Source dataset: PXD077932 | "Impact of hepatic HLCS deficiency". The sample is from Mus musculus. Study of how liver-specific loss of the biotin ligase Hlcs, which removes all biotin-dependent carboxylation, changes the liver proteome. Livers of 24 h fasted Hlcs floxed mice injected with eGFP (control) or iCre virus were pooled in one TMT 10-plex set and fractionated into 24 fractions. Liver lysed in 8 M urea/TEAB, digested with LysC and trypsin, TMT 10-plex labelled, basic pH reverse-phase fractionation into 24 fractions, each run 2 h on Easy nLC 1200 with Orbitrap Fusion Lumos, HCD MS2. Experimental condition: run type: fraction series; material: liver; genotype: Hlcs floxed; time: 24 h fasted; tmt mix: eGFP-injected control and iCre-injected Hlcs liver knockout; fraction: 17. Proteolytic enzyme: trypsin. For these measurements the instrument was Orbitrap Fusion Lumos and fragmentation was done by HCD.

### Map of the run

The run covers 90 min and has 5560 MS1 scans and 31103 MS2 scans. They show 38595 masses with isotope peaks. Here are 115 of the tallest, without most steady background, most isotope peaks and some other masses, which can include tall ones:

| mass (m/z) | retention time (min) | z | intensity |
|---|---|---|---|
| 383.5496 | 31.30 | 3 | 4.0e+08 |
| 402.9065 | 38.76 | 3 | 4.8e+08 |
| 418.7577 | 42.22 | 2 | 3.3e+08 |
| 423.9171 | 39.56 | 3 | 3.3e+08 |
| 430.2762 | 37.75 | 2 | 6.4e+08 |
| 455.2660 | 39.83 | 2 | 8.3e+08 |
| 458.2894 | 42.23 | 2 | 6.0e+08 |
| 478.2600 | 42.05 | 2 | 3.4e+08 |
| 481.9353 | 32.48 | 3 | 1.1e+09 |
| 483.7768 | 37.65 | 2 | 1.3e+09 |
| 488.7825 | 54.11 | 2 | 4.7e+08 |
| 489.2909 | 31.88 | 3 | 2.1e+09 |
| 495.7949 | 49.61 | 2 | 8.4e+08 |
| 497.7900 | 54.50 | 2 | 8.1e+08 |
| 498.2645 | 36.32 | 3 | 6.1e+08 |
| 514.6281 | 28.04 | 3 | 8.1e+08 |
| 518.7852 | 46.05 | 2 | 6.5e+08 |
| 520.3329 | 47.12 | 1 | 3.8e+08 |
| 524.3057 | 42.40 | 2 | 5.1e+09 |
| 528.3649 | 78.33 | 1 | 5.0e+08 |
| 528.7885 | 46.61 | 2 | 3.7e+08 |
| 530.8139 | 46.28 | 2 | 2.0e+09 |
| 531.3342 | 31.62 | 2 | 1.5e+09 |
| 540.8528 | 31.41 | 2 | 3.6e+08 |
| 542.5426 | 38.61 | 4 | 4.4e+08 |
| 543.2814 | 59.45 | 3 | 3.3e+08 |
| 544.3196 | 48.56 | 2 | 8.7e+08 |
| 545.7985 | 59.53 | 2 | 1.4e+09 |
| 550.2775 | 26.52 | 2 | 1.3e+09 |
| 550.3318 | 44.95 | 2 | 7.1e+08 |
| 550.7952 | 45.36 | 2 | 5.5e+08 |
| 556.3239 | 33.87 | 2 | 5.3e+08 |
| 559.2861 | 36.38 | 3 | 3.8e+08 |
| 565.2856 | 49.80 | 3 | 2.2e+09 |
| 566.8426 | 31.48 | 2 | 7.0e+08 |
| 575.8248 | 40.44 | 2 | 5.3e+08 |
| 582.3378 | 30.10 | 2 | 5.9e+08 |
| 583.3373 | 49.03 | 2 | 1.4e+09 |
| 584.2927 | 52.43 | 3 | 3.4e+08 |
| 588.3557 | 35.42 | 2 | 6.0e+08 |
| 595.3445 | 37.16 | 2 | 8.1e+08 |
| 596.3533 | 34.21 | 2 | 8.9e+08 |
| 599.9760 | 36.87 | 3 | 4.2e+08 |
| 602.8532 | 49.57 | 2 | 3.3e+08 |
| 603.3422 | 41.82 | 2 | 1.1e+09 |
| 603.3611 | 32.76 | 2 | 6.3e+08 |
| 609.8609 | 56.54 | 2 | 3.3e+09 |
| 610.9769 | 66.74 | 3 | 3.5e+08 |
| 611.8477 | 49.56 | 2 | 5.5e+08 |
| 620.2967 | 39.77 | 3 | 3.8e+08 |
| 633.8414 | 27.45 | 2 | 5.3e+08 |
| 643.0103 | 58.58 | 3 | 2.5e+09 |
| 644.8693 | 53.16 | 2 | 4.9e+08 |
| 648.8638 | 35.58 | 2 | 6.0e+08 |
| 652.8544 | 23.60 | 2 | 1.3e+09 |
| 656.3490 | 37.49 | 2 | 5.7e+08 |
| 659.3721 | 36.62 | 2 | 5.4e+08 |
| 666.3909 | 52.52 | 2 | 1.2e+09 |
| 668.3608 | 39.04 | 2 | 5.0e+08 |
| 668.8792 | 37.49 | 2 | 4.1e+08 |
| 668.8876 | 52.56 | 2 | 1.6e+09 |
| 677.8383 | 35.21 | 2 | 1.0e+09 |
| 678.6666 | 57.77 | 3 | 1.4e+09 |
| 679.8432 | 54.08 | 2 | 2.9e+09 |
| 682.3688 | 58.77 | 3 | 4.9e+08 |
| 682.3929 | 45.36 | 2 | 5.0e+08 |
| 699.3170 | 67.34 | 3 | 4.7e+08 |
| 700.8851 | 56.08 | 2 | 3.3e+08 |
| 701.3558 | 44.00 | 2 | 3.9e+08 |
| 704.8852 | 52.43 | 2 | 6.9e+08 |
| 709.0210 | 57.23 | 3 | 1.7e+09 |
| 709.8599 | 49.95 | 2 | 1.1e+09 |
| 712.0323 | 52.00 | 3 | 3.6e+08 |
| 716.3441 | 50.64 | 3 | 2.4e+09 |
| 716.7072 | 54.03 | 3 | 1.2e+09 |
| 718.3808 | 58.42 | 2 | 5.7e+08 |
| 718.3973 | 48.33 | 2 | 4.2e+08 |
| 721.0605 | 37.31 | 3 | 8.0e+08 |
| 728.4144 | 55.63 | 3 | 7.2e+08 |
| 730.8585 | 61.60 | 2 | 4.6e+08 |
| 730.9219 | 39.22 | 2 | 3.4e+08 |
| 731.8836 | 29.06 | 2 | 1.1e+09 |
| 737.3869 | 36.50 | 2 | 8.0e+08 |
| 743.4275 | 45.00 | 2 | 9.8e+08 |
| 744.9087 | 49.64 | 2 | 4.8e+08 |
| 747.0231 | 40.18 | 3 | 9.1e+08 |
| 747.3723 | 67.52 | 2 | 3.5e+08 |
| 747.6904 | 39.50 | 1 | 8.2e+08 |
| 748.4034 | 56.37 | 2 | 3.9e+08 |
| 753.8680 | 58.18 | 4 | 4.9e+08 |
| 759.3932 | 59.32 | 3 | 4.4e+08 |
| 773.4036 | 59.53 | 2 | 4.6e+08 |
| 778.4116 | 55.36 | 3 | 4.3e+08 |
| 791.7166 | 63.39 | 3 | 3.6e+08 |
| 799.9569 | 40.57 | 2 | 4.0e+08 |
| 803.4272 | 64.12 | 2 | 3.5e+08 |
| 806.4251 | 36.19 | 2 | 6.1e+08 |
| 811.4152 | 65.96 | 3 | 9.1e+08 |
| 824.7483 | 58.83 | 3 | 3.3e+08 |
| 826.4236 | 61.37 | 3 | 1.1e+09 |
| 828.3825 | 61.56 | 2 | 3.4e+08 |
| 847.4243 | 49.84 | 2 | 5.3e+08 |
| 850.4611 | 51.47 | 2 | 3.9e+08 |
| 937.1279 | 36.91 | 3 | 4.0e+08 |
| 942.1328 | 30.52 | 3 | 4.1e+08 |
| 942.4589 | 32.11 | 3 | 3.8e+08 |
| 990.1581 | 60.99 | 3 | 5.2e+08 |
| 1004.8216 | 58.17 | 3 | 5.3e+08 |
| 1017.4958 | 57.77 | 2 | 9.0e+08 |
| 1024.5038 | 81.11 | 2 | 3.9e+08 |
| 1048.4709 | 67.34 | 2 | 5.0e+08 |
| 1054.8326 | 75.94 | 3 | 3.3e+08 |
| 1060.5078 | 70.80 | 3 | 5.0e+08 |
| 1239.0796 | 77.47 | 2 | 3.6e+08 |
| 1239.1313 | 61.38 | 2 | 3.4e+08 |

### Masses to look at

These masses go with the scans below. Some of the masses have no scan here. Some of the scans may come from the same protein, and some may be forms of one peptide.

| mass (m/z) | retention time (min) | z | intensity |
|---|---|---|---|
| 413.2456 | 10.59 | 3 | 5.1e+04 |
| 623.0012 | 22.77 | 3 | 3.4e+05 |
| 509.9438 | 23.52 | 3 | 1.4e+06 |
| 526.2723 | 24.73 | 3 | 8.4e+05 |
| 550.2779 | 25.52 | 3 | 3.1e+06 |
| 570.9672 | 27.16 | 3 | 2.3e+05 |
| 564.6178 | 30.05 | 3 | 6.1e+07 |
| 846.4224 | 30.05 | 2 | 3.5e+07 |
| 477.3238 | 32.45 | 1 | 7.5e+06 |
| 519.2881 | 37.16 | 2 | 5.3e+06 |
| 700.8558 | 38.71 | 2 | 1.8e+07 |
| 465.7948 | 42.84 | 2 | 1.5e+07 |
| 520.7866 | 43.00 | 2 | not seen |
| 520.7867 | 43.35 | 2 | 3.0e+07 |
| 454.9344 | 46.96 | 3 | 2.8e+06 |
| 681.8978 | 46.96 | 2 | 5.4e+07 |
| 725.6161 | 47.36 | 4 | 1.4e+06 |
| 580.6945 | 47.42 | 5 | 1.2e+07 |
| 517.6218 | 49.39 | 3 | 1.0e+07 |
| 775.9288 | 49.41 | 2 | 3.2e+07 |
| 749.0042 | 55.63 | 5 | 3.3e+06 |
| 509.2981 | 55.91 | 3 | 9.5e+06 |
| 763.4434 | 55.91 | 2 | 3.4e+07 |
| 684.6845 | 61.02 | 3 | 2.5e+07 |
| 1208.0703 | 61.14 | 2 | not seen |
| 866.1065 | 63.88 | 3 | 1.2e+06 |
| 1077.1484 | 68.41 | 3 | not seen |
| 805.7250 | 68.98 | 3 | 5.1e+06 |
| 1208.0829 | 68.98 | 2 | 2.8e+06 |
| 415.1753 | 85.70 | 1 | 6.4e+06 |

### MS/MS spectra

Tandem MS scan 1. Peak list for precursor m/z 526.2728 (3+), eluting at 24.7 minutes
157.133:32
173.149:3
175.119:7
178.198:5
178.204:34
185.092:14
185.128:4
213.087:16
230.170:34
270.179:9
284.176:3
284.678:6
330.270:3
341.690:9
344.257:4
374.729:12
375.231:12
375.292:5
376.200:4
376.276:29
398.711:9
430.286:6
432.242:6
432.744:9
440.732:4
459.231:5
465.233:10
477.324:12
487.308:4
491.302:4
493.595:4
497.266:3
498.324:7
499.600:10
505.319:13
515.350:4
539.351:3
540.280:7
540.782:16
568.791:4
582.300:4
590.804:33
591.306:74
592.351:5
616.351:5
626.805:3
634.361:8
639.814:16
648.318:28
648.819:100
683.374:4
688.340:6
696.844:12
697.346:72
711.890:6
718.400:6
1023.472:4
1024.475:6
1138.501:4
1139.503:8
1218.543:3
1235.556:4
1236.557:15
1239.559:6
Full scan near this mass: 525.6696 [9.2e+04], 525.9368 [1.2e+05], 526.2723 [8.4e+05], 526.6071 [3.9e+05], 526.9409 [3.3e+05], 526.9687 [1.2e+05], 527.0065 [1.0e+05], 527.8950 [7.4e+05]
Assignments: 230.170 whole tag, 376.276 y1, 505.319 y2, 341.690 b4 2+, 398.711 b5 2+, 634.361 y3, 430.286 b2, 616.351 y3-H2O, 487.308 y2-H2O, 284.176 b3 2+, 539.351 a3
Peptide candidates:
#1 [TMT6plex]-LSHDNM[Oxidation]EEK[TMT6plex], probability 90%
From: Serine/threonine-protein phosphatase 1 regulatory subunit 10 (Ppp1r10, Q80W00)

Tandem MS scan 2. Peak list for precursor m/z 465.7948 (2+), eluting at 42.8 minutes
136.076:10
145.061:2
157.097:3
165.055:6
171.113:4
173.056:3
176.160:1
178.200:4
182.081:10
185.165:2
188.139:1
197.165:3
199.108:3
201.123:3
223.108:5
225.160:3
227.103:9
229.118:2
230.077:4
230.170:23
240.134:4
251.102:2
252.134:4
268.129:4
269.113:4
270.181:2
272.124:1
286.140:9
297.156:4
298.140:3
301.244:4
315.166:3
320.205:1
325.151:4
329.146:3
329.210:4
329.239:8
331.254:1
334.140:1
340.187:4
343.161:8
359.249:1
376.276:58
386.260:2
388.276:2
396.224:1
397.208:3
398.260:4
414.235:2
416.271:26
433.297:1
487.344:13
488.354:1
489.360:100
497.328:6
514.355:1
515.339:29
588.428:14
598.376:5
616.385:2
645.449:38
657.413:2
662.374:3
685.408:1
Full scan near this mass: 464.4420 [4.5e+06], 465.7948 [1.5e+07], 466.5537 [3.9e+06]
Assignments: 489.360 y2, 376.276 y1, 645.449 y4, 230.170 whole tag, 588.428 y3, 286.140 b3, 343.161 b4, 171.113 internal-LG, 268.129 b3-H2O, 325.151 b4-H2O, 173.056 b2, 201.123 internal-DL-CO, 157.097 internal-GV, 315.166 a4, 270.181 internal-LGV, 229.118 internal-DL, 145.061 a2, 359.249 y1-NH3
Peptide candidates:
#1 GDLGVLK[TMT6plex], probability 95%
From: Murinoglobulin-1 (Mug1, P28665) (or a close relative)

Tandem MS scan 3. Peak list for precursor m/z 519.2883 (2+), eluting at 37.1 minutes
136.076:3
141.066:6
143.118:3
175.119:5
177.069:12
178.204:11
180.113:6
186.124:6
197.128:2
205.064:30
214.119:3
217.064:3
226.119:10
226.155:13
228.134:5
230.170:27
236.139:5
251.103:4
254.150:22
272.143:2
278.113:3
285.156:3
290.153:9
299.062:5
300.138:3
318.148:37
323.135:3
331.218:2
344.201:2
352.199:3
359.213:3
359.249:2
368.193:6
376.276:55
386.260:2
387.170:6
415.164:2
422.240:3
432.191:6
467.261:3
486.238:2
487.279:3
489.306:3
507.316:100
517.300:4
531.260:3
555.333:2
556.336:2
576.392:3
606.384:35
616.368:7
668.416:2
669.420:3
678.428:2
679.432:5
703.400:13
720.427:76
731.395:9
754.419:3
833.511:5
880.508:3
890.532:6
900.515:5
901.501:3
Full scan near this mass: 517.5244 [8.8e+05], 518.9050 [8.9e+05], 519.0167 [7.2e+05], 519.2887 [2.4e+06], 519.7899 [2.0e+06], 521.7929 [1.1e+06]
Assignments: 507.316 y2, 720.427 y4, 376.276 y1, 318.148 b3, 606.384 y3, 205.064 b2, 230.170 whole tag, 254.150 b3-CH4SO, 703.400 y4-NH3, 177.069 a2, 290.153 a3, 890.532 y6, 432.191 b4, 186.124 internal-NV-CO, 368.193 b4-CH4SO, 141.066 b2-CH4SO, 228.134 internal-IN, 833.511 y5, 285.156 internal-GIN, 300.138 b3-H2O, 214.119 internal-NV, 531.260 b5, 467.261 b5-CH4SO, 489.306 y2-H2O, 415.164 b4-NH3, 359.249 y1-NH3
Peptide candidates:
#1 M[Oxidation]GINVMK[TMT6plex], probability 99%
From: Fatty acid-binding protein, intestinal (Fabp2, P55050)

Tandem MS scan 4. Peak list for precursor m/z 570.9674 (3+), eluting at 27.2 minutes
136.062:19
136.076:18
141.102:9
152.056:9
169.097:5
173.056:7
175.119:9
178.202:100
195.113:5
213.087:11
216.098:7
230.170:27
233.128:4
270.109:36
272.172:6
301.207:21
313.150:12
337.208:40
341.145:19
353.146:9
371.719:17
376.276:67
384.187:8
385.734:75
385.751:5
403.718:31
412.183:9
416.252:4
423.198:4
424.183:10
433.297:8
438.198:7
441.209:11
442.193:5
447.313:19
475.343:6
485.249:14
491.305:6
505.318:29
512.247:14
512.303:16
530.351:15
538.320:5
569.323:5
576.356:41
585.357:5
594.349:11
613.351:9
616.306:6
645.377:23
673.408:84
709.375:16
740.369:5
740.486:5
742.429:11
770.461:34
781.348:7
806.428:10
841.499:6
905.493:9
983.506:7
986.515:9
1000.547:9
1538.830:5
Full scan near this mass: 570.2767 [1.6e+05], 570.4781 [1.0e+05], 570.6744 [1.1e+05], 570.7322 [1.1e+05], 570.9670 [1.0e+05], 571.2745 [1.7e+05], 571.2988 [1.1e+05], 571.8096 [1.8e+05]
Assignments: 673.408 y4, 385.734 y5 2+, 376.276 y1, 576.356 y3, 337.208 y4 2+, 270.109 b3-NH3, 770.461 y5, 505.318 y2, 230.170 whole tag, 341.145 internal-APGD, 512.247 b6-H2O, 441.209 b5-H2O, 412.183 internal-PGDAA, 141.102 internal-AP-CO, 173.056 internal-GD, 781.348 b9-H2O, 216.098 b2, 841.499 y6, 169.097 internal-AP, 195.113 internal-PP, 442.193 b5-NH3
Peptide candidates:
#1 QSATAAPGDAAPPAEK[TMT6plex], probability 90%
From: Serine/threonine-protein phosphatase 1 regulatory subunit 10 (Ppp1r10, Q80W00)

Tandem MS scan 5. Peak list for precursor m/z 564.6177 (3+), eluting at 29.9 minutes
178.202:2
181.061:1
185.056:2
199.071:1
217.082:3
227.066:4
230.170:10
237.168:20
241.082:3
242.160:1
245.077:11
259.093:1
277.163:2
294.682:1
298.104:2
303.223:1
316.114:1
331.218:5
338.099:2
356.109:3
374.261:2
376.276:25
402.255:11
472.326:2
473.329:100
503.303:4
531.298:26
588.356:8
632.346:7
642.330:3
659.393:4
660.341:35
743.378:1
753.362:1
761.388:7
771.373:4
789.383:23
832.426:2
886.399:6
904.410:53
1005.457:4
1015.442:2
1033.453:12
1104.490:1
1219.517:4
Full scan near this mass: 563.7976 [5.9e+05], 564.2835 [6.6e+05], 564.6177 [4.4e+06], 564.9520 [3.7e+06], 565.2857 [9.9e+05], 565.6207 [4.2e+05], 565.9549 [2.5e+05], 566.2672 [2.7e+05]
Assignments: 473.329 y2, 904.410 b6, 660.341 b4, 531.298 b3, 376.276 y1, 789.383 b5, 237.168 y2 2+, 1033.453 b7, 402.255 b2, 245.077 internal-ED, 230.170 whole tag, 588.356 y3, 761.388 a5, 632.346 a4, 886.399 b6-H2O, 331.218 b1, 227.066 internal-ED-H2O, 1219.517 b9, 1005.457 a7, 503.303 a3, 771.373 b5-H2O, 659.393 y4, 241.082 internal-EE-H2O, 642.330 b4-H2O, 217.082 internal-ED-CO, 298.104 internal-DEA-H2O, 1015.442 b7-H2O, 374.261 a2, 1104.490 b8, 259.093 internal-EE, 316.114 internal-DEA, 303.223 a1, 294.682 y3 2+
Peptide candidates:
#1 [TMT6plex]-TAEEEDEADPK[TMT6plex], probability 99%
From: Ptms protein (Ptms, Q66JR8)

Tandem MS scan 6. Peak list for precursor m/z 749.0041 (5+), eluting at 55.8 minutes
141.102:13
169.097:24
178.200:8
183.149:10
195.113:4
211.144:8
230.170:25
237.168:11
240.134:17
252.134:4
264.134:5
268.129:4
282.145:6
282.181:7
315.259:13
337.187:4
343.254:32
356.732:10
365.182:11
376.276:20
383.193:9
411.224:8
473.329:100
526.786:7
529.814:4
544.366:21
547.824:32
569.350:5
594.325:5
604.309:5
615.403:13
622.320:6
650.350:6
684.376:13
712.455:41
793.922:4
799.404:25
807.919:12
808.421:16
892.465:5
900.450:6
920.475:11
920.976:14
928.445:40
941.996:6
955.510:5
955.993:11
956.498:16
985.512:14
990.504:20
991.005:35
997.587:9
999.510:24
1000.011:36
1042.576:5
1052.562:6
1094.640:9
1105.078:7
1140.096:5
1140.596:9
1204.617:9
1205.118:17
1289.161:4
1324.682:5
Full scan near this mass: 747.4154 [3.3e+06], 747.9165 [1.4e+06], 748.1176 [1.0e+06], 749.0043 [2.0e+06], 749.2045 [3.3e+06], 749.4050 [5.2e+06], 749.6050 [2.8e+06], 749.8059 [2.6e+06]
Assignments: 473.329 y2, 712.455 y5, 928.445 b6, 1000.011 b18 2+ 13C, 991.005 b18-NH3 2+, 343.254 b1, 547.824 y9 2+, 799.404 b5, 230.170 whole tag, 999.510 b18 2+, 169.097 internal-PA, 544.366 y3, 376.276 y1, 990.504 b18-H2O 2+, 240.134 internal-APA, 1205.118 b22 2+ 13C, 808.421 b13 2+ 13C, 956.498 b17 2+ 13C, 920.976 b16 2+ 13C, 141.102 internal-PA-CO, 315.259 a1, 615.403 y4, 684.376 b4, 807.919 b13 2+, 955.993 b17 2+, 237.168 y2 2+, 920.475 b16 2+, 183.149 internal-PL-CO, 356.732 y5 2+, 997.587 y8, 1140.596 b21 2+ 13C, 1204.617 b22 2+, 1094.640 y9, 383.193 internal-PPST, 411.224 internal-PLAE, 211.144 internal-PL, 282.181 internal-PLA, 282.145 internal-PPS, 900.450 a6, 264.134 internal-PPS-H2O, 569.350 b3, 1140.096 b21 2+, 337.187 internal-PAPA, 195.113 internal-PP
Peptide candidates:
#1 [TMT6plex]-LPEDDEPPARPPAPAGASPLAEPAAPPSTPAAPK[TMT6plex], probability 99%
From: Reticulon-4 (Rtn4, Q99P72)

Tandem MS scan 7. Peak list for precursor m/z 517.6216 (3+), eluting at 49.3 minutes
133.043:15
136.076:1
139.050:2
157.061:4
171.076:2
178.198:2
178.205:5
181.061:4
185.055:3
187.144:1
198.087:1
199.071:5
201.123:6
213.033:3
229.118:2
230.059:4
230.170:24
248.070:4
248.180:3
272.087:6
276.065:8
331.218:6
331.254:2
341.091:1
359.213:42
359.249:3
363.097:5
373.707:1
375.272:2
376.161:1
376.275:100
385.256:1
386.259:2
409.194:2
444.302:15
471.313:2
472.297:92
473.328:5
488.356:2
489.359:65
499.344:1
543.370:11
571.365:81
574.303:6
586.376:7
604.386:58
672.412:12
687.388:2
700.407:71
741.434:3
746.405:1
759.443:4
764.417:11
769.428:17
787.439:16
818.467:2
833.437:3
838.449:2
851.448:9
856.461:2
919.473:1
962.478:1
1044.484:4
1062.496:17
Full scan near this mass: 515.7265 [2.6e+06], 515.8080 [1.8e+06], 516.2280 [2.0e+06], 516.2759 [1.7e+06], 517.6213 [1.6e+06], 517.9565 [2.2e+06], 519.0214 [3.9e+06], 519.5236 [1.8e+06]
Assignments: 376.275 y1, 472.297 b2, 571.365 b3, 700.407 b4, 489.359 y2, 604.386 y3, 359.213 b1, 230.170 whole tag, 1062.496 b7, 769.428 b5-H2O, 787.439 b5, 444.302 a2, 133.043 imm C(cam), 672.412 a4, 543.370 a3, 764.417 y4, 851.448 y5, 276.065 internal-C[Carbamidomethyl]D, 586.376 y3-H2O, 331.218 a1, 201.123 internal-VE-CO, 363.097 internal-SC[Carbamidomethyl]D, 230.059 internal-SC[Carbamidomethyl]-H2O, 248.070 internal-SC[Carbamidomethyl], 759.443 a5, 1044.484 b7-H2O, 833.437 y5-H2O, 359.249 y1-NH3, 229.118 internal-VE, 373.707 y4-H2O 2+, 962.478 y6-H2O, 746.405 y4-H2O
Peptide candidates:
#1 [TMT6plex]-EIVESC[Carbamidomethyl]DLK[TMT6plex], probability 99%
From: Protein transport protein Sec31A (Sec31a, Q3UPL0)

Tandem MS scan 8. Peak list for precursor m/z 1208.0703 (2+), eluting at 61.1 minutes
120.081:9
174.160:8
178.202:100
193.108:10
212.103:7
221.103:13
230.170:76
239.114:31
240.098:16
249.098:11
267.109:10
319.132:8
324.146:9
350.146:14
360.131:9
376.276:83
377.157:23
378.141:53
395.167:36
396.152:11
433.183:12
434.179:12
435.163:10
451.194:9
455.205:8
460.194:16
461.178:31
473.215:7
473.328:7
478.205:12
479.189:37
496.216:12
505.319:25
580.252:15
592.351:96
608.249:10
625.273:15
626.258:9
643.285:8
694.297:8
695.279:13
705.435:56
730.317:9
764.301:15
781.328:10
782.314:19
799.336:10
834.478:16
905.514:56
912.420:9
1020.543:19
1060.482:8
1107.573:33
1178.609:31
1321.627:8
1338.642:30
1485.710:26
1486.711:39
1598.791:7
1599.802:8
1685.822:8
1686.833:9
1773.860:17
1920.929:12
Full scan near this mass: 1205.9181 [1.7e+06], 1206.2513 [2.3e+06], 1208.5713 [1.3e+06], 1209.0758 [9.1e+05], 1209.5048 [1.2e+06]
Assignments: 592.351 y3, 376.276 y1, 230.170 whole tag, 905.514 y6, 705.435 y4, 378.141 b3-NH3, 1486.711 y11 13C, 479.189 b4-NH3, 395.167 b3, 1107.573 y8, 239.114 internal-HT, 1178.609 y9, 1338.642 y10, 1485.710 y11, 505.319 y2, 377.157 b3-H2O, 1020.543 y7, 834.478 y5, 240.098 b2-H2O, 625.273 b5-H2O, 221.103 internal-HT-H2O, 496.216 b4, 478.205 b4-H2O, 249.098 internal-EH-H2O, 799.336 b7-H2O, 267.109 internal-EH, 1686.833 y13 13C, 912.420 b8-H2O, 120.081 imm F, 626.258 b5-NH3, 730.317 b6, 643.285 b5, 1599.802 y12 13C, 1060.482 b9-NH3, 1321.627 y10-NH3, 1685.822 y13, 1598.791 y12, 473.215 internal-HTFS
Peptide candidates:
#1 QEHTFSSLFC[Carbamidomethyl]ASDAEISEK[TMT6plex], probability 99%
From: Murinoglobulin-1 (Mug1, P28665)

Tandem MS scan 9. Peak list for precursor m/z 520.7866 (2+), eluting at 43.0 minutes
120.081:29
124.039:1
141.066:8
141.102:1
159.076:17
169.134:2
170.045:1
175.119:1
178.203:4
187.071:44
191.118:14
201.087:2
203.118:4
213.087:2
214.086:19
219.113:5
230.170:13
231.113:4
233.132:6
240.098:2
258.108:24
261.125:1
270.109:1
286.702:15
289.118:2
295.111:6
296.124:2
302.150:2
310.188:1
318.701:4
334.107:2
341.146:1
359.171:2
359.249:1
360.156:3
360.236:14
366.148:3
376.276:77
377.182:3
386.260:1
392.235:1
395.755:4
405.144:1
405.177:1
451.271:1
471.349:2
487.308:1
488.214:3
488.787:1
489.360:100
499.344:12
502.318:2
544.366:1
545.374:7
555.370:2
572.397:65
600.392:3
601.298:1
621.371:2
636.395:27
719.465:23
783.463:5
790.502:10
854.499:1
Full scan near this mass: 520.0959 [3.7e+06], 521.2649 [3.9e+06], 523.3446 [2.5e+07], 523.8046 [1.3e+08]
Assignments: 489.360 y2, 376.276 y1, 572.397 y3-CH4SO, 187.071 b2, 120.081 imm F, 636.395 y3, 258.108 b3, 719.465 y4-CH4SO, 159.076 a2, 191.118 internal-AF-CO, 360.236 y4-CH4SO 2+, 230.170 whole tag, 790.502 y5-CH4SO, 295.111 internal-FM[Oxidation], 233.132 internal-M[Oxidation]L-CO, 219.113 internal-AF, 783.463 y4, 377.182 a4, 488.214 b5-CH4SO, 366.148 internal-AFM[Oxidation], 240.098 b3-H2O, 471.349 y2-H2O, 201.087 internal-EA, 359.249 y1-NH3, 488.787 precursor-CH4SO 2+, 854.499 y5, 261.125 internal-M[Oxidation]L, 392.235 y4 2+, 405.177 b4, 601.298 b6-CH4SO
Peptide candidates:
#1 GEAFM[Oxidation]LK[TMT6plex], probability 99%
From: Murinoglobulin-1 (Mug1, P28665) (or a close relative)

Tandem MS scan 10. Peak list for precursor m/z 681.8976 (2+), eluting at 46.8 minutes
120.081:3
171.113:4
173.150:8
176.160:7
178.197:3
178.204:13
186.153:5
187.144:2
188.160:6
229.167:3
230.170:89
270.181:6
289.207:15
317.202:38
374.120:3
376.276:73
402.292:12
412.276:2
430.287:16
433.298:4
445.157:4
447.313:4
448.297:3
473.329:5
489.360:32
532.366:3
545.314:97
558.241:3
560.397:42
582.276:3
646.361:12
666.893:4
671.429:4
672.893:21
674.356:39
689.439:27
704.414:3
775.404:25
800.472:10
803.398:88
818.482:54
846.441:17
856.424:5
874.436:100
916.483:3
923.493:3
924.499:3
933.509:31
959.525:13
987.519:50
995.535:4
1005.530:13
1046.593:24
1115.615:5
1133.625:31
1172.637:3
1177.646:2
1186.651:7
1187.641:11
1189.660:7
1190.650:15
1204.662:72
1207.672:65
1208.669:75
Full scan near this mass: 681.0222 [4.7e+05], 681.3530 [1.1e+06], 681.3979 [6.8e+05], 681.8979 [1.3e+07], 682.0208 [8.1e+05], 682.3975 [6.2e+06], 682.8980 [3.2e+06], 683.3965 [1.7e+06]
Assignments: 874.436 b6, 545.314 b3, 230.170 whole tag, 803.398 b5, 376.276 y1, 818.482 y5, 987.519 b7, 560.397 y3, 674.356 b4, 317.202 b1, 489.360 y2, 933.509 y6, 689.439 y4, 775.404 a5, 1046.593 y7, 672.893 precursor-H2O 2+, 846.441 a6, 430.287 b2, 289.207 a1, 959.525 a7, 646.361 a4, 402.292 a2, 800.472 y5-H2O, 856.424 b6-H2O, 445.157 internal-DEEA, 671.429 y4-H2O, 374.120 internal-DEE, 916.483 y6-NH3, 412.276 b2-H2O
Peptide candidates:
#1 [TMT6plex]-SLDEEAIK[TMT6plex], probability 99%
From: Murinoglobulin-1 (Mug1, P28665) (or a close relative)

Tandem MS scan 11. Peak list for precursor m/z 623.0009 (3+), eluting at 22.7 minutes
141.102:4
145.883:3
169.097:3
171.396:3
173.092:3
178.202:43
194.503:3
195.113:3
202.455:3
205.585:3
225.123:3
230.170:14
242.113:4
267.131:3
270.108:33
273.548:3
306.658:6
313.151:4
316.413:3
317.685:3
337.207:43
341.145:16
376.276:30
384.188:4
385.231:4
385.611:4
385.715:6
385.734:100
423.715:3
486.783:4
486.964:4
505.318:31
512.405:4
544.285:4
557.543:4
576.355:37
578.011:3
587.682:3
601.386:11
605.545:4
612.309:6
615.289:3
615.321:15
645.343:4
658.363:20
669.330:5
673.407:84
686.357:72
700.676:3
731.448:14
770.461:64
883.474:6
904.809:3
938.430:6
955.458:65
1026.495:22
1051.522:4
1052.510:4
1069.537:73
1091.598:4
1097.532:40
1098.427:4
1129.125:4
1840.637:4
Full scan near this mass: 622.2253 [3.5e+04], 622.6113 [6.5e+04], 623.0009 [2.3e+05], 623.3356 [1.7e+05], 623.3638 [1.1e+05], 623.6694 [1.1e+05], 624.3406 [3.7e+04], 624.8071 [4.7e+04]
Compared with scan 4, this peptide measures about 156.10 Da heavier. The peaks in common include scan 4's y1, y2, y3, y4, y4 2+, y5 and y5 2+.
Assignments: 385.734 y5 2+, 673.407 y4, 1069.537 a12, 686.357 b7, 955.458 b10, 770.461 y5, 337.207 y4 2+, 1097.532 b12, 576.355 y3, 270.108 internal-PGD, 505.318 y2, 376.276 y1, 1026.495 b11, 658.363 a7, 341.145 internal-APGD, 615.321 b6, 230.170 whole tag, 938.430 b10-NH3, 669.330 b7-NH3, 141.102 internal-AP-CO, 544.285 b5, 195.113 internal-PP, 169.097 internal-AP, 173.092 internal-AT
Peptide candidates:
#1 RQSATAAPGDAAPPAEK[TMT6plex], probability 99%
From: Serine/threonine-protein phosphatase 1 regulatory subunit 10 (Ppp1r10, Q80W00)

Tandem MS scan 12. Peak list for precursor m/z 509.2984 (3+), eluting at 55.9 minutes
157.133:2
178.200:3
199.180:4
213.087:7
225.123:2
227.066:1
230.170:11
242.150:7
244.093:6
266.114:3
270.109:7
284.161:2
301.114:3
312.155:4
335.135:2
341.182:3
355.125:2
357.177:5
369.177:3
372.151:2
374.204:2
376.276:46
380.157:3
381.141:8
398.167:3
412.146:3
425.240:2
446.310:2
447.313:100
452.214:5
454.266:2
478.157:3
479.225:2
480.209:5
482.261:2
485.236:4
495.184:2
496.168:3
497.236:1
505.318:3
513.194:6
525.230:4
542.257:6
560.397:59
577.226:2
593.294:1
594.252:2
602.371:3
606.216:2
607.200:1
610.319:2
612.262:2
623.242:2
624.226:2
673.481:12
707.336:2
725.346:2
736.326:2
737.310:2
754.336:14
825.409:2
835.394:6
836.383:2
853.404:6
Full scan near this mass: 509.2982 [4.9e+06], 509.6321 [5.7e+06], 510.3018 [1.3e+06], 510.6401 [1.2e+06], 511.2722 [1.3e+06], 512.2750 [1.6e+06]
Assignments: 447.313 y2, 560.397 y3, 376.276 y1, 754.336 b7, 673.481 y4, 230.170 whole tag, 270.109 internal-GPD, 242.150 b2, 213.087 internal-PD, 542.257 b5, 853.404 b8, 244.093 internal-QD, 835.394 b8-H2O, 357.177 b3, 485.236 b4, 525.230 b5-NH3, 312.155 internal-PDV, 398.167 internal-DQGP, 301.114 internal-DQG, 369.177 internal-GPDV, 736.326 b7-H2O, 737.310 b7-NH3, 836.383 b8-NH3, 225.123 b2-NH3, 372.151 internal-QDQ, 425.240 internal-PDVL, 825.409 a8
Peptide candidates:
#1 LQDQGPDVLLAK[TMT6plex], probability 99%
From: Inter alpha-trypsin inhibitor, heavy chain 4 (Itih4, A6X935)

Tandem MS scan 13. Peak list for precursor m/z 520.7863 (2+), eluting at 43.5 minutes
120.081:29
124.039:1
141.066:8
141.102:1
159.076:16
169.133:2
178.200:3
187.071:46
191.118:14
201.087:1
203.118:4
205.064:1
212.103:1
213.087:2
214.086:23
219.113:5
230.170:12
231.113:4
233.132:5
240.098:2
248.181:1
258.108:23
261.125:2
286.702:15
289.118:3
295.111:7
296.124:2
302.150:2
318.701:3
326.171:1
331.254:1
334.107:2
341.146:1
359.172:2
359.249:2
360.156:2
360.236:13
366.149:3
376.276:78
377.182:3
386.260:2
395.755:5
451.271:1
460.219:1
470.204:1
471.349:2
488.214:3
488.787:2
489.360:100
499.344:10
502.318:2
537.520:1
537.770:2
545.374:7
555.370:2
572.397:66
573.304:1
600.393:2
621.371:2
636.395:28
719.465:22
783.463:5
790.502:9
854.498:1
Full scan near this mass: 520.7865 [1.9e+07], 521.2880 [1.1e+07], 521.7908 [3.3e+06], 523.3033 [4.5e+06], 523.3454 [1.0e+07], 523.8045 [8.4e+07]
The same precursor as scan 9. Recurring here: scan 9's b2, b3, y1, y2, y3, y4 and y5.
Assignments: 489.360 y2, 376.276 y1, 572.397 y3-CH4SO, 187.071 b2, 120.081 imm F, 636.395 y3, 258.108 b3, 719.465 y4-CH4SO, 159.076 a2, 191.118 internal-AF-CO, 230.170 whole tag, 790.502 y5-CH4SO, 295.111 internal-FM[Oxidation], 233.132 internal-M[Oxidation]L-CO, 219.113 internal-AF, 783.463 y4, 488.214 b5-CH4SO, 366.149 internal-AFM[Oxidation], 488.787 precursor-CH4SO 2+, 359.249 y1-NH3, 471.349 y2-H2O, 261.125 internal-M[Oxidation]L, 240.098 b3-H2O, 854.498 y5, 201.087 internal-EA
Peptide candidates:
#1 GEAFM[Oxidation]LK[TMT6plex], probability 99%
From: Murinoglobulin-1 (Mug1, P28665) (or a close relative)

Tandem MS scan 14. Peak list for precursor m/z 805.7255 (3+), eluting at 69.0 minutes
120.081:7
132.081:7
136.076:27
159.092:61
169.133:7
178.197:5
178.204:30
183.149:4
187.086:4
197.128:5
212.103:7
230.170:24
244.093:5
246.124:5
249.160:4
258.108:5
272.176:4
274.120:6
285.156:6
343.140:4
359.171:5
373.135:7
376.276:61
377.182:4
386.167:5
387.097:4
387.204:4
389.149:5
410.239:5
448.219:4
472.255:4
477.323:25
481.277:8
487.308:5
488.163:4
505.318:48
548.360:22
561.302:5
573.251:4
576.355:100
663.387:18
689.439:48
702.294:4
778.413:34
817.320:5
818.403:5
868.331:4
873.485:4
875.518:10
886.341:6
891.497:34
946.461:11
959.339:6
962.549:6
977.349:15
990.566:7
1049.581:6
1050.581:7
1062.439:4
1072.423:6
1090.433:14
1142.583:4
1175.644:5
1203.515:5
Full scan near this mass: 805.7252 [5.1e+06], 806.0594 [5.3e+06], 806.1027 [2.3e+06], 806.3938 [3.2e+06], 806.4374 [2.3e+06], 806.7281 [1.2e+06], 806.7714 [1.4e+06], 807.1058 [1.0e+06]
Assignments: 576.355 y3, 376.276 y1, 159.092 imm W, 505.318 y2, 689.439 y4, 136.076 imm Y, 230.170 whole tag, 977.349 b8, 1090.433 b9, 875.518 y5, 1050.581 y7 13C, 373.135 internal-EDQ, 962.549 y6, 959.339 b8-H2O, 274.120 internal-C[Carbamidomethyl]I, 1072.423 b9-H2O, 1049.581 y7, 389.149 internal-DC[Carbamidomethyl]I, 1203.515 b10, 487.308 y2-H2O, 258.108 internal-QE, 817.320 b7, 244.093 internal-DQ, 702.294 b6, 387.204 internal-C[Carbamidomethyl]IL, 1062.439 a9, 573.251 b5, 488.163 internal-DQED
Peptide candidates:
#1 LSEDQEDC[Carbamidomethyl]ILYSSWLAEK[TMT6plex], probability 99%
From: Murinoglobulin-1 (Mug1, P28665)

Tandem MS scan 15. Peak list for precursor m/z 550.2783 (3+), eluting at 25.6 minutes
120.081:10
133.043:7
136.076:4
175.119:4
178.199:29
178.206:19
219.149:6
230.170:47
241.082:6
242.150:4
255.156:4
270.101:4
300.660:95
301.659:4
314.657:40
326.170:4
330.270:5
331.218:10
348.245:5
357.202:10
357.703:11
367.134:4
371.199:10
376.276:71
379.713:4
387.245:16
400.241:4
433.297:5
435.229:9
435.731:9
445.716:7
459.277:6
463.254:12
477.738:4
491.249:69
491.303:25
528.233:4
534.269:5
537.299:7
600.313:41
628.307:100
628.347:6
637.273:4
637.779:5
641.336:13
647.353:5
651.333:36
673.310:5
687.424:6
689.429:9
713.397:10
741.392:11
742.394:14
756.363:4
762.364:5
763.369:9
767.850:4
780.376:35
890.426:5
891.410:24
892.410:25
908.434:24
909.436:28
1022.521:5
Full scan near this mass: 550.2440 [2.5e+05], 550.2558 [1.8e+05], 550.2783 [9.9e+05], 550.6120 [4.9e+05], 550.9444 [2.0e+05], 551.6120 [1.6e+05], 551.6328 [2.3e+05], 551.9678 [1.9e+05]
Assignments: 628.307 b3, 376.276 y1, 491.249 b2, 230.170 whole tag, 600.313 a3, 314.657 b3 2+, 651.333 y3, 780.376 y4, 909.436 y5 13C, 892.410 y5-NH3 13C, 491.303 y2, 908.434 y5, 891.410 y5-NH3, 463.254 a2, 741.392 b4, 371.199 b4 2+, 331.218 b1, 713.397 a4, 435.731 b5 2+ 13C, 435.229 b5 2+, 133.043 imm C(cam), 445.716 y5-H2O 2+, 637.779 b8 2+ 13C, 762.364 y4-H2O, 890.426 y5-H2O, 242.150 internal-IQ, 637.273 b8 2+, 326.170 y3 2+
Peptide candidates:
#1 [TMT6plex]-TC[Carbamidomethyl]HIQEC[Carbamidomethyl]DK[TMT6plex], probability 99%
From: Thrombospondin-1 (Thbs1, P35441)

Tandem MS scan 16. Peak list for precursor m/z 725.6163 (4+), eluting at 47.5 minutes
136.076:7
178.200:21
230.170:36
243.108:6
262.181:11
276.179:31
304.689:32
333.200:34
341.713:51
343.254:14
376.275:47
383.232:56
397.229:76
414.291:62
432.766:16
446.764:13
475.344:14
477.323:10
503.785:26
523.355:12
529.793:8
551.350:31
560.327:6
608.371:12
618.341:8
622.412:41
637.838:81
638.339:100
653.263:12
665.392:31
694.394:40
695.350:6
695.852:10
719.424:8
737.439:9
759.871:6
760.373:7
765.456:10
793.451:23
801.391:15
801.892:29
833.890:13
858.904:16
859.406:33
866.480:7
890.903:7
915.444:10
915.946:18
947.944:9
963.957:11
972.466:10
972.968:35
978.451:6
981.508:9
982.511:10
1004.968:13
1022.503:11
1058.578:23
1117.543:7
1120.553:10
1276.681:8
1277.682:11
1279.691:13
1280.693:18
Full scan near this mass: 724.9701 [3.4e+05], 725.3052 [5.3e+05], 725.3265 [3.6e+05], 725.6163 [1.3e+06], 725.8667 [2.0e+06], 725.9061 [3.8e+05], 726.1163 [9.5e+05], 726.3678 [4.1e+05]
Assignments: 638.339 y8 2+ 13C, 637.838 y8 2+, 397.229 b6 2+, 414.291 b2, 376.275 y1, 622.412 y3, 230.170 whole tag, 333.200 b5 2+, 859.406 y12-CH4SO 2+ 13C, 304.689 b4 2+, 276.179 b3 2+, 551.350 b3, 665.392 b5, 503.785 b8 2+, 793.451 b6, 858.904 y12-CH4SO 2+, 343.254 b1, 475.344 y2, 446.764 b7 2+, 608.371 b4, 523.355 a3, 765.456 a6, 982.511 y6 13C, 695.852 y9 2+ 13C, 981.508 y6, 737.439 y4, 719.424 y4-H2O, 760.373 y10 2+ 13C, 890.903 y12 2+, 866.480 y5, 560.327 b9 2+, 759.871 y10 2+, 695.350 y9 2+, 243.108 internal-GGQ
Peptide candidates:
#1 [TMT6plex]-LAHGGQVNLDM[Oxidation]EDHRDEDFVK[TMT6plex], probability 99%
From: NSFL1 cofactor p47 (Nsfl1c, Q9CZ44)

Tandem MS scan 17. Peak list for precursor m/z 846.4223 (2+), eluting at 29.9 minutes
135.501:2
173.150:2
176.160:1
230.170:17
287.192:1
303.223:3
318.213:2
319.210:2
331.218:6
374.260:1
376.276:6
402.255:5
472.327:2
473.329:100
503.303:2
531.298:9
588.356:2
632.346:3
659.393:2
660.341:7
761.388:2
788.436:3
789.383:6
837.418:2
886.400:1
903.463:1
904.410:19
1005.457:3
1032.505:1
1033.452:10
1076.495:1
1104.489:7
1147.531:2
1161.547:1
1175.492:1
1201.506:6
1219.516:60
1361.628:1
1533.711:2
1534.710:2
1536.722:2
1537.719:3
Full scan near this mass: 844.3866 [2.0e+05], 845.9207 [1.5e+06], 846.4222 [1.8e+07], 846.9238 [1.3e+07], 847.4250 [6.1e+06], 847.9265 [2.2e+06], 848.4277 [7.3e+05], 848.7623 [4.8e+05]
The same neutral mass as scan 5, at another charge and at about the same time. The peaks in common include scan 5's b6, b7, b8, b9, y1, y2, y3 and y4.
Assignments: 473.329 y2, 1219.516 b9, 904.410 b6, 230.170 whole tag, 1033.452 b7, 531.298 b3, 660.341 b4, 1104.489 b8, 331.218 b1, 789.383 b5, 376.276 y1, 1201.506 b9-H2O, 402.255 b2, 303.223 a1, 788.436 y5, 632.346 a4, 1005.457 a7, 503.303 a3, 837.418 precursor-H2O 2+, 761.388 a5, 588.356 y3, 659.393 y4, 374.260 a2, 903.463 y6, 1032.505 y7, 1361.628 y10, 1076.495 a8, 1161.547 y8, 886.400 b6-H2O
Peptide candidates:
#1 [TMT6plex]-TAEEEDEADPK[TMT6plex], probability 99%
From: Ptms protein (Ptms, Q66JR8)

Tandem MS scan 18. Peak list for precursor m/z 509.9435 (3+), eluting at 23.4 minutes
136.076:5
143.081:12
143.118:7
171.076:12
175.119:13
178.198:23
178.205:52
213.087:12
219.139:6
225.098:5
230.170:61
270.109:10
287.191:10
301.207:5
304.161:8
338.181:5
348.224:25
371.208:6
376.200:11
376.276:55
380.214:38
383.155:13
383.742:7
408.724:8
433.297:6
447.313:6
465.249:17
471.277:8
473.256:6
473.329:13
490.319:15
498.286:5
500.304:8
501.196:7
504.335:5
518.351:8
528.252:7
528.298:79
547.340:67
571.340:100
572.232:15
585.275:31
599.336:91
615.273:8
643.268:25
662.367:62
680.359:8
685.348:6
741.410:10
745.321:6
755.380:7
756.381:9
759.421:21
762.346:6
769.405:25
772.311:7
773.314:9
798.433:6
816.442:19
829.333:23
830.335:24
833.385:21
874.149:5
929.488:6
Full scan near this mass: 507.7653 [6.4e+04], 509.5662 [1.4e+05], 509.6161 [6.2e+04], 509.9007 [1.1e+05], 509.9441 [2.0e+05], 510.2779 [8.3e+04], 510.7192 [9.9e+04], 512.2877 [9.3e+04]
Assignments: 571.340 a5, 599.336 b5, 528.298 b4, 547.340 y3, 662.367 y4, 230.170 whole tag, 376.276 y1, 380.214 y5 2+, 769.405 b7, 759.421 y5, 816.442 y6, 465.249 y7 2+, 490.319 y2, 383.155 internal-P[Oxidation]GPD, 171.076 internal-P[Oxidation]G, 143.081 internal-P[Oxidation]G-CO, 213.087 internal-PD, 741.410 y5-H2O, 270.109 internal-GPD, 287.191 b1, 408.724 y6 2+, 500.304 a4, 471.277 b3, 371.208 y5-H2O 2+, 798.433 y6-H2O, 929.488 y7
Peptide candidates:
#1 [TMT6plex]-GPSGAP[Oxidation]GPDGNK[TMT6plex], probability 90%
From: Collagen alpha-2(I) chain (Col1a2, Q01149)

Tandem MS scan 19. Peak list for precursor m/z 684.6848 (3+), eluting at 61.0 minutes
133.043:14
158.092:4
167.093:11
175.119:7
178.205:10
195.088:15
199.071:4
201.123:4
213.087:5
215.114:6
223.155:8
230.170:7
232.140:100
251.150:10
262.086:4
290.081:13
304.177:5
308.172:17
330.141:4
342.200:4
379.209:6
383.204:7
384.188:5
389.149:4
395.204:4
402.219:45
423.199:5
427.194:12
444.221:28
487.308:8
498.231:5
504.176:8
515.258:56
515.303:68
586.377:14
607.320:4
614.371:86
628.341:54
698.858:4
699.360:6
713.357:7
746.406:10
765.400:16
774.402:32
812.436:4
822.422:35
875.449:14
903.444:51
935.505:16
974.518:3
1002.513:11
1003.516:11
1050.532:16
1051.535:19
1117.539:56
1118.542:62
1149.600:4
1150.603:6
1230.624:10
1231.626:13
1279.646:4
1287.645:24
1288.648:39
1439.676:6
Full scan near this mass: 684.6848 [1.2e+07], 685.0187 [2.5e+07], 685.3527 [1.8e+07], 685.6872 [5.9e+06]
Assignments: 232.140 y2, 614.371 b4, 515.303 b3, 1118.542 b8 13C, 515.258 y5, 1117.539 b8, 628.341 y6, 903.444 b6, 402.219 b2, 822.422 y8, 774.402 b5, 444.221 y4, 1287.645 b10, 1051.535 y10 13C, 308.172 internal-LGH, 935.505 y9, 1050.532 y10, 765.400 y7, 195.088 internal-GH, 875.449 a6, 586.377 a4, 133.043 imm C(cam), 1231.626 b9 13C, 290.081 internal-C[Carbamidomethyl]E, 427.194 y4-NH3, 167.093 internal-GH-CO, 1003.516 b7 13C, 1002.513 b7, 746.406 a5, 251.150 internal-HL, 1230.624 b9, 223.155 internal-HL-CO, 504.176 internal-C[Carbamidomethyl]EVD, 487.308 a3, 383.204 y7 2+, 175.119 y1, 230.170 whole tag, 379.209 internal-GHLA, 215.114 y2-NH3, 423.199 internal-DLGH, 498.231 y5-NH3, 213.087 internal-PD, 158.092 y1-NH3, 1149.600 y11, 262.086 internal-C[Carbamidomethyl]E-CO, 389.149 internal-VC[Carbamidomethyl]E, 330.141 y3-NH3, 974.518 a7
Peptide candidates:
#1 [TMT6plex]-GDLVC[Carbamidomethyl]EVDLGHLAPDGR, probability 99%
From: Prostaglandin reductase-3 (Ptgr3, Q8BGC4)

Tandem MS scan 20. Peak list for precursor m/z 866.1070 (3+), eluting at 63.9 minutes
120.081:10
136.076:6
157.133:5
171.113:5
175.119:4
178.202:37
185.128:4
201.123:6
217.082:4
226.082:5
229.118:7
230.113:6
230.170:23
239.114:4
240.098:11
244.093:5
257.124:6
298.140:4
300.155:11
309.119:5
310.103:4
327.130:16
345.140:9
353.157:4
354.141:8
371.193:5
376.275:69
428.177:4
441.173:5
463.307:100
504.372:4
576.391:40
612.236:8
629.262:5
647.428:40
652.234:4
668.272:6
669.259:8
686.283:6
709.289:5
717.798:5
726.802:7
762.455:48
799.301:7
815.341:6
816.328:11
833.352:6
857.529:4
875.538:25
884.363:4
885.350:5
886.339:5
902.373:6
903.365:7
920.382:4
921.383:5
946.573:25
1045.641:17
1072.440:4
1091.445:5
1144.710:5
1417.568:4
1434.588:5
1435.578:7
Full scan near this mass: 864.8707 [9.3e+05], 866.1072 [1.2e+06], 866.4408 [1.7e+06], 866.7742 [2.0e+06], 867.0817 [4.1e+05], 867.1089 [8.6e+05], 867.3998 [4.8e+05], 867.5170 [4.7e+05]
Assignments: 463.307 y2, 376.275 y1, 762.455 y5, 576.391 y3, 647.428 y4, 875.538 y6, 946.573 y7, 230.170 whole tag, 1045.641 y8, 327.130 internal-TQD-H2O, 816.328 b8-NH3, 300.155 internal-ALD, 240.098 b2-NH3, 120.081 imm F, 345.140 internal-TQD, 612.236 b6-NH3, 354.141 b3-NH3, 669.259 b7-NH3, 229.118 internal-LD, 1435.578 b14-NH3, 903.365 b9-NH3, 833.352 b8, 230.113 internal-TQ, 815.341 b8-H2O, 257.124 b2, 668.272 b7-H2O, 201.123 internal-TV, 902.373 b9-H2O, 686.283 b7, 244.093 internal-QD, 157.133 internal-AL-CO, 171.113 internal-VA, 441.173 b4-NH3, 1091.445 b11-NH3, 371.193 internal-ALDA, 629.262 b6, 1434.588 b14-H2O, 1144.710 y9, 185.128 internal-AL, 920.382 b9, 353.157 b3-H2O, 217.082 internal-DT, 857.529 y6-H2O, 239.114 b2-H2O
Peptide candidates:
#1 QQNSNGGFSSTQDTVVALDALSK[TMT6plex], probability 99%
From: Murinoglobulin-1 (Mug1, P28665) (or a close relative)

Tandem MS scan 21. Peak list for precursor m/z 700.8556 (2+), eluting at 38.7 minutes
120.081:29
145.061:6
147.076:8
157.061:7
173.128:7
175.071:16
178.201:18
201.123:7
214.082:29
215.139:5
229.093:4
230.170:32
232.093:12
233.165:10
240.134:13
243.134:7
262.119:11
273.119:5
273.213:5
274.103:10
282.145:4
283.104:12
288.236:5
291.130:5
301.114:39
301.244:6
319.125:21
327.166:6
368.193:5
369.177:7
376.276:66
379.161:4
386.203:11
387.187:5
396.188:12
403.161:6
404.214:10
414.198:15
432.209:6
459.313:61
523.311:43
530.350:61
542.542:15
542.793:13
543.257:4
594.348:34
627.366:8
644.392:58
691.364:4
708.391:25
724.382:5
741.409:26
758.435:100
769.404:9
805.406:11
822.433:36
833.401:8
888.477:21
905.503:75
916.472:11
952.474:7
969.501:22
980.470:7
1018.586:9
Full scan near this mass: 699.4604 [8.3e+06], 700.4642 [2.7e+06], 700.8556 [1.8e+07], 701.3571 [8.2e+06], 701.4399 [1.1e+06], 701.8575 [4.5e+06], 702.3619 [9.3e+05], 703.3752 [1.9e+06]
Assignments: 758.435 y5-CH4SO, 905.503 y6-CH4SO, 376.276 y1, 459.313 y2-CH4SO, 530.350 y3-CH4SO, 644.392 y4-CH4SO, 523.311 y2, 301.114 b4-H2O, 822.433 y5, 594.348 y3, 230.170 whole tag, 120.081 imm F, 214.082 b3-H2O, 708.391 y4, 969.501 y6, 319.125 b4, 175.071 b2, 414.198 b5-H2O, 232.093 b3, 805.406 y5-NH3, 404.214 a5, 1018.586 y7-CH4SO, 147.076 a2, 952.474 y6-NH3, 157.061 b2-H2O, 432.209 b5, 291.130 a4, 691.364 y4-NH3
Peptide candidates:
#1 SSGSLFNNAM[Oxidation]K[TMT6plex], probability 99%
From: Murinoglobulin-1 (Mug1, P28665)

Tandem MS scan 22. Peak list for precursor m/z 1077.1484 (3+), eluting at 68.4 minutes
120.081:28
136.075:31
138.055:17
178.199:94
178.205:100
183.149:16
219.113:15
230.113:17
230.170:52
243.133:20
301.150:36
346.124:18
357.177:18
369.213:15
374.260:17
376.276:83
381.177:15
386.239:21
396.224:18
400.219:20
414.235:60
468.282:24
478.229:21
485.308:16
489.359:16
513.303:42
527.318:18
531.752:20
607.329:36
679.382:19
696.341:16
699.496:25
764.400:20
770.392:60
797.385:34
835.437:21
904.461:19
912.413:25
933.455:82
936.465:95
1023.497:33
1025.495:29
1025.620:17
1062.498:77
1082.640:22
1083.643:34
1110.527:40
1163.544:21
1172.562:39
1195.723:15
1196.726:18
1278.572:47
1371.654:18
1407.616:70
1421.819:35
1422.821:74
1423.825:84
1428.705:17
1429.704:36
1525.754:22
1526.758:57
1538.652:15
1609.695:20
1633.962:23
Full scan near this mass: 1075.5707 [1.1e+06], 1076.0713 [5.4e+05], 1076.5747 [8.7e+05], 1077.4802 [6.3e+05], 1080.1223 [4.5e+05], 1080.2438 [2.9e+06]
Assignments: 936.465 y6, 376.276 y1, 933.455 b5, 1062.498 b6, 1407.616 b9, 770.392 b4, 230.170 whole tag, 1278.572 b8, 1110.527 y8, 607.329 b3, 1023.497 y7, 136.075 imm Y, 120.081 imm F, 1163.544 b7, 1609.695 b11, 679.382 y4, 346.124 internal-ETD, 1538.652 b10
Peptide candidates:
#1 [TMT6plex]-VYDYYETDEMAFAEYSSPC[Carbamidomethyl]STDK[TMT6plex], probability 99%
From: Murinoglobulin-1 (Mug1, P28665)

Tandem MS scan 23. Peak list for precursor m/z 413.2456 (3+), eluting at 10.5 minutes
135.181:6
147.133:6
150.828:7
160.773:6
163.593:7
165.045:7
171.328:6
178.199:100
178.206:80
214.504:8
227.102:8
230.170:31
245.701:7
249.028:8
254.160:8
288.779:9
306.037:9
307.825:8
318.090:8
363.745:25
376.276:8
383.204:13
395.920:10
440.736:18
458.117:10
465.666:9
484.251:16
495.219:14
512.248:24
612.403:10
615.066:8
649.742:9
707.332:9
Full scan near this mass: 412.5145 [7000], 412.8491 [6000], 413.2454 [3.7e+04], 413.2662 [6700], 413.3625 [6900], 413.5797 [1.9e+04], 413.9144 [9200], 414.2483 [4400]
Assignments: 230.170 whole tag, 363.745 y4 2+, 512.248 b4, 484.251 a4, 495.219 b4-NH3, 383.204 b3, 612.403 y3-NH3, 376.276 y1, 254.160 b2
Peptide candidates:
#1 RPEEPPRK[TMT6plex], probability 98%
From: Murinoglobulin-1 (Mug1, P28665)

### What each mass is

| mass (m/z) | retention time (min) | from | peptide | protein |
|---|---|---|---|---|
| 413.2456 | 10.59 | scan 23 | RPEEPPRK[TMT6plex] | Mug1 |
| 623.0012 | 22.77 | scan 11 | RQSATAAPGDAAPPAEK[TMT6plex] | Ppp1r10 |
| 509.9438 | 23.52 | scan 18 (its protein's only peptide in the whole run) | [TMT6plex]-GPSGAP[Oxidation]GPDGNK[TMT6plex] | Col1a2 (rests on one peptide) |
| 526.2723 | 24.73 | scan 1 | [TMT6plex]-LSHDNM[Oxidation]EEK[TMT6plex] | Ppp1r10 |
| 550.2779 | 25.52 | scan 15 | [TMT6plex]-TC[Carbamidomethyl]HIQEC[Carbamidomethyl]DK[TMT6plex] | Thbs1 |
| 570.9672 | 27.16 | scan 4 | QSATAAPGDAAPPAEK[TMT6plex] | Ppp1r10 |
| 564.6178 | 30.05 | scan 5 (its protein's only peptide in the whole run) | [TMT6plex]-TAEEEDEADPK[TMT6plex] | Ptms (rests on one peptide) |
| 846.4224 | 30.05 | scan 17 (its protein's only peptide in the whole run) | [TMT6plex]-TAEEEDEADPK[TMT6plex] | Ptms (rests on one peptide) |
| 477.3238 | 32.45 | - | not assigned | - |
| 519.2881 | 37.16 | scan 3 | M[Oxidation]GINVMK[TMT6plex] | Fabp2 |
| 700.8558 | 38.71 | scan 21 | SSGSLFNNAM[Oxidation]K[TMT6plex] | Mug1 |
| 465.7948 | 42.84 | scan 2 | GDLGVLK[TMT6plex] | Mug1 (or a close relative) |
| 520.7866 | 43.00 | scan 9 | GEAFM[Oxidation]LK[TMT6plex] | Mug1 (or a close relative) |
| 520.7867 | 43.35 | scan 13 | GEAFM[Oxidation]LK[TMT6plex] | Mug1 (or a close relative) |
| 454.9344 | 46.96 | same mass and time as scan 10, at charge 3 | [TMT6plex]-SLDEEAIK[TMT6plex] | Mug1 (or a close relative) |
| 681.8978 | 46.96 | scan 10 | [TMT6plex]-SLDEEAIK[TMT6plex] | Mug1 (or a close relative) |
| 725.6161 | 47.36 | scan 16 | [TMT6plex]-LAHGGQVNLDM[Oxidation]EDHRDEDFVK[TMT6plex] | Nsfl1c |
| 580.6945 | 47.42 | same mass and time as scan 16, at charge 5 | [TMT6plex]-LAHGGQVNLDM[Oxidation]EDHRDEDFVK[TMT6plex] | Nsfl1c |
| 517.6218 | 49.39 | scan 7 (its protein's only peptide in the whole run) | [TMT6plex]-EIVESC[Carbamidomethyl]DLK[TMT6plex] | Sec31a (rests on one peptide) |
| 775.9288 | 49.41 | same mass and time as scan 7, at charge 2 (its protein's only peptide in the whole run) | [TMT6plex]-EIVESC[Carbamidomethyl]DLK[TMT6plex] | Sec31a (rests on one peptide) |
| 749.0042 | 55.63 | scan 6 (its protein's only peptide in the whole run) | [TMT6plex]-LPEDDEPPARPPAPAGASPLAEPAAPPSTPAAPK[TMT6plex] | Rtn4 (rests on one peptide) |
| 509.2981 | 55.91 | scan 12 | LQDQGPDVLLAK[TMT6plex] | Itih4 |
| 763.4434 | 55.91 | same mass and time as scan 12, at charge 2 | LQDQGPDVLLAK[TMT6plex] | Itih4 |
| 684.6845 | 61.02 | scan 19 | [TMT6plex]-GDLVC[Carbamidomethyl]EVDLGHLAPDGR | Ptgr3 |
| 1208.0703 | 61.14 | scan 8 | QEHTFSSLFC[Carbamidomethyl]ASDAEISEK[TMT6plex] | Mug1 |
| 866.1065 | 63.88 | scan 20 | QQNSNGGFSSTQDTVVALDALSK[TMT6plex] | Mug1 (or a close relative) |
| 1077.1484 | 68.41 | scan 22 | [TMT6plex]-VYDYYETDEMAFAEYSSPC[Carbamidomethyl]STDK[TMT6plex] | Mug1 |
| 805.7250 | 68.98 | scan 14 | LSEDQEDC[Carbamidomethyl]ILYSSWLAEK[TMT6plex] | Mug1 |
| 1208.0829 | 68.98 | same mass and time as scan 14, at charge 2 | LSEDQEDC[Carbamidomethyl]ILYSSWLAEK[TMT6plex] | Mug1 |
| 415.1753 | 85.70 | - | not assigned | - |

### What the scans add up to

- Scans 1, 4 and 11: 3 peptides of Serine/threonine-protein phosphatase 1 regulatory subunit 10 (Ppp1r10, Q80W00). These scans cover residues 245-261 and 450-458 of its 888 residues.
- Scans 2, 8, 9, 10, 13, 14, 20, 21, 22 and 23: 9 peptides of Murinoglobulin-1 (Mug1, P28665). These scans cover residues 475-481, 627-644, 714-721, 807-813, 914-932, 1084-1094, 1171-1178, 1243-1265 and 1451-1473 of its 1476 residues. 4 of the peptides could also come from a close relative.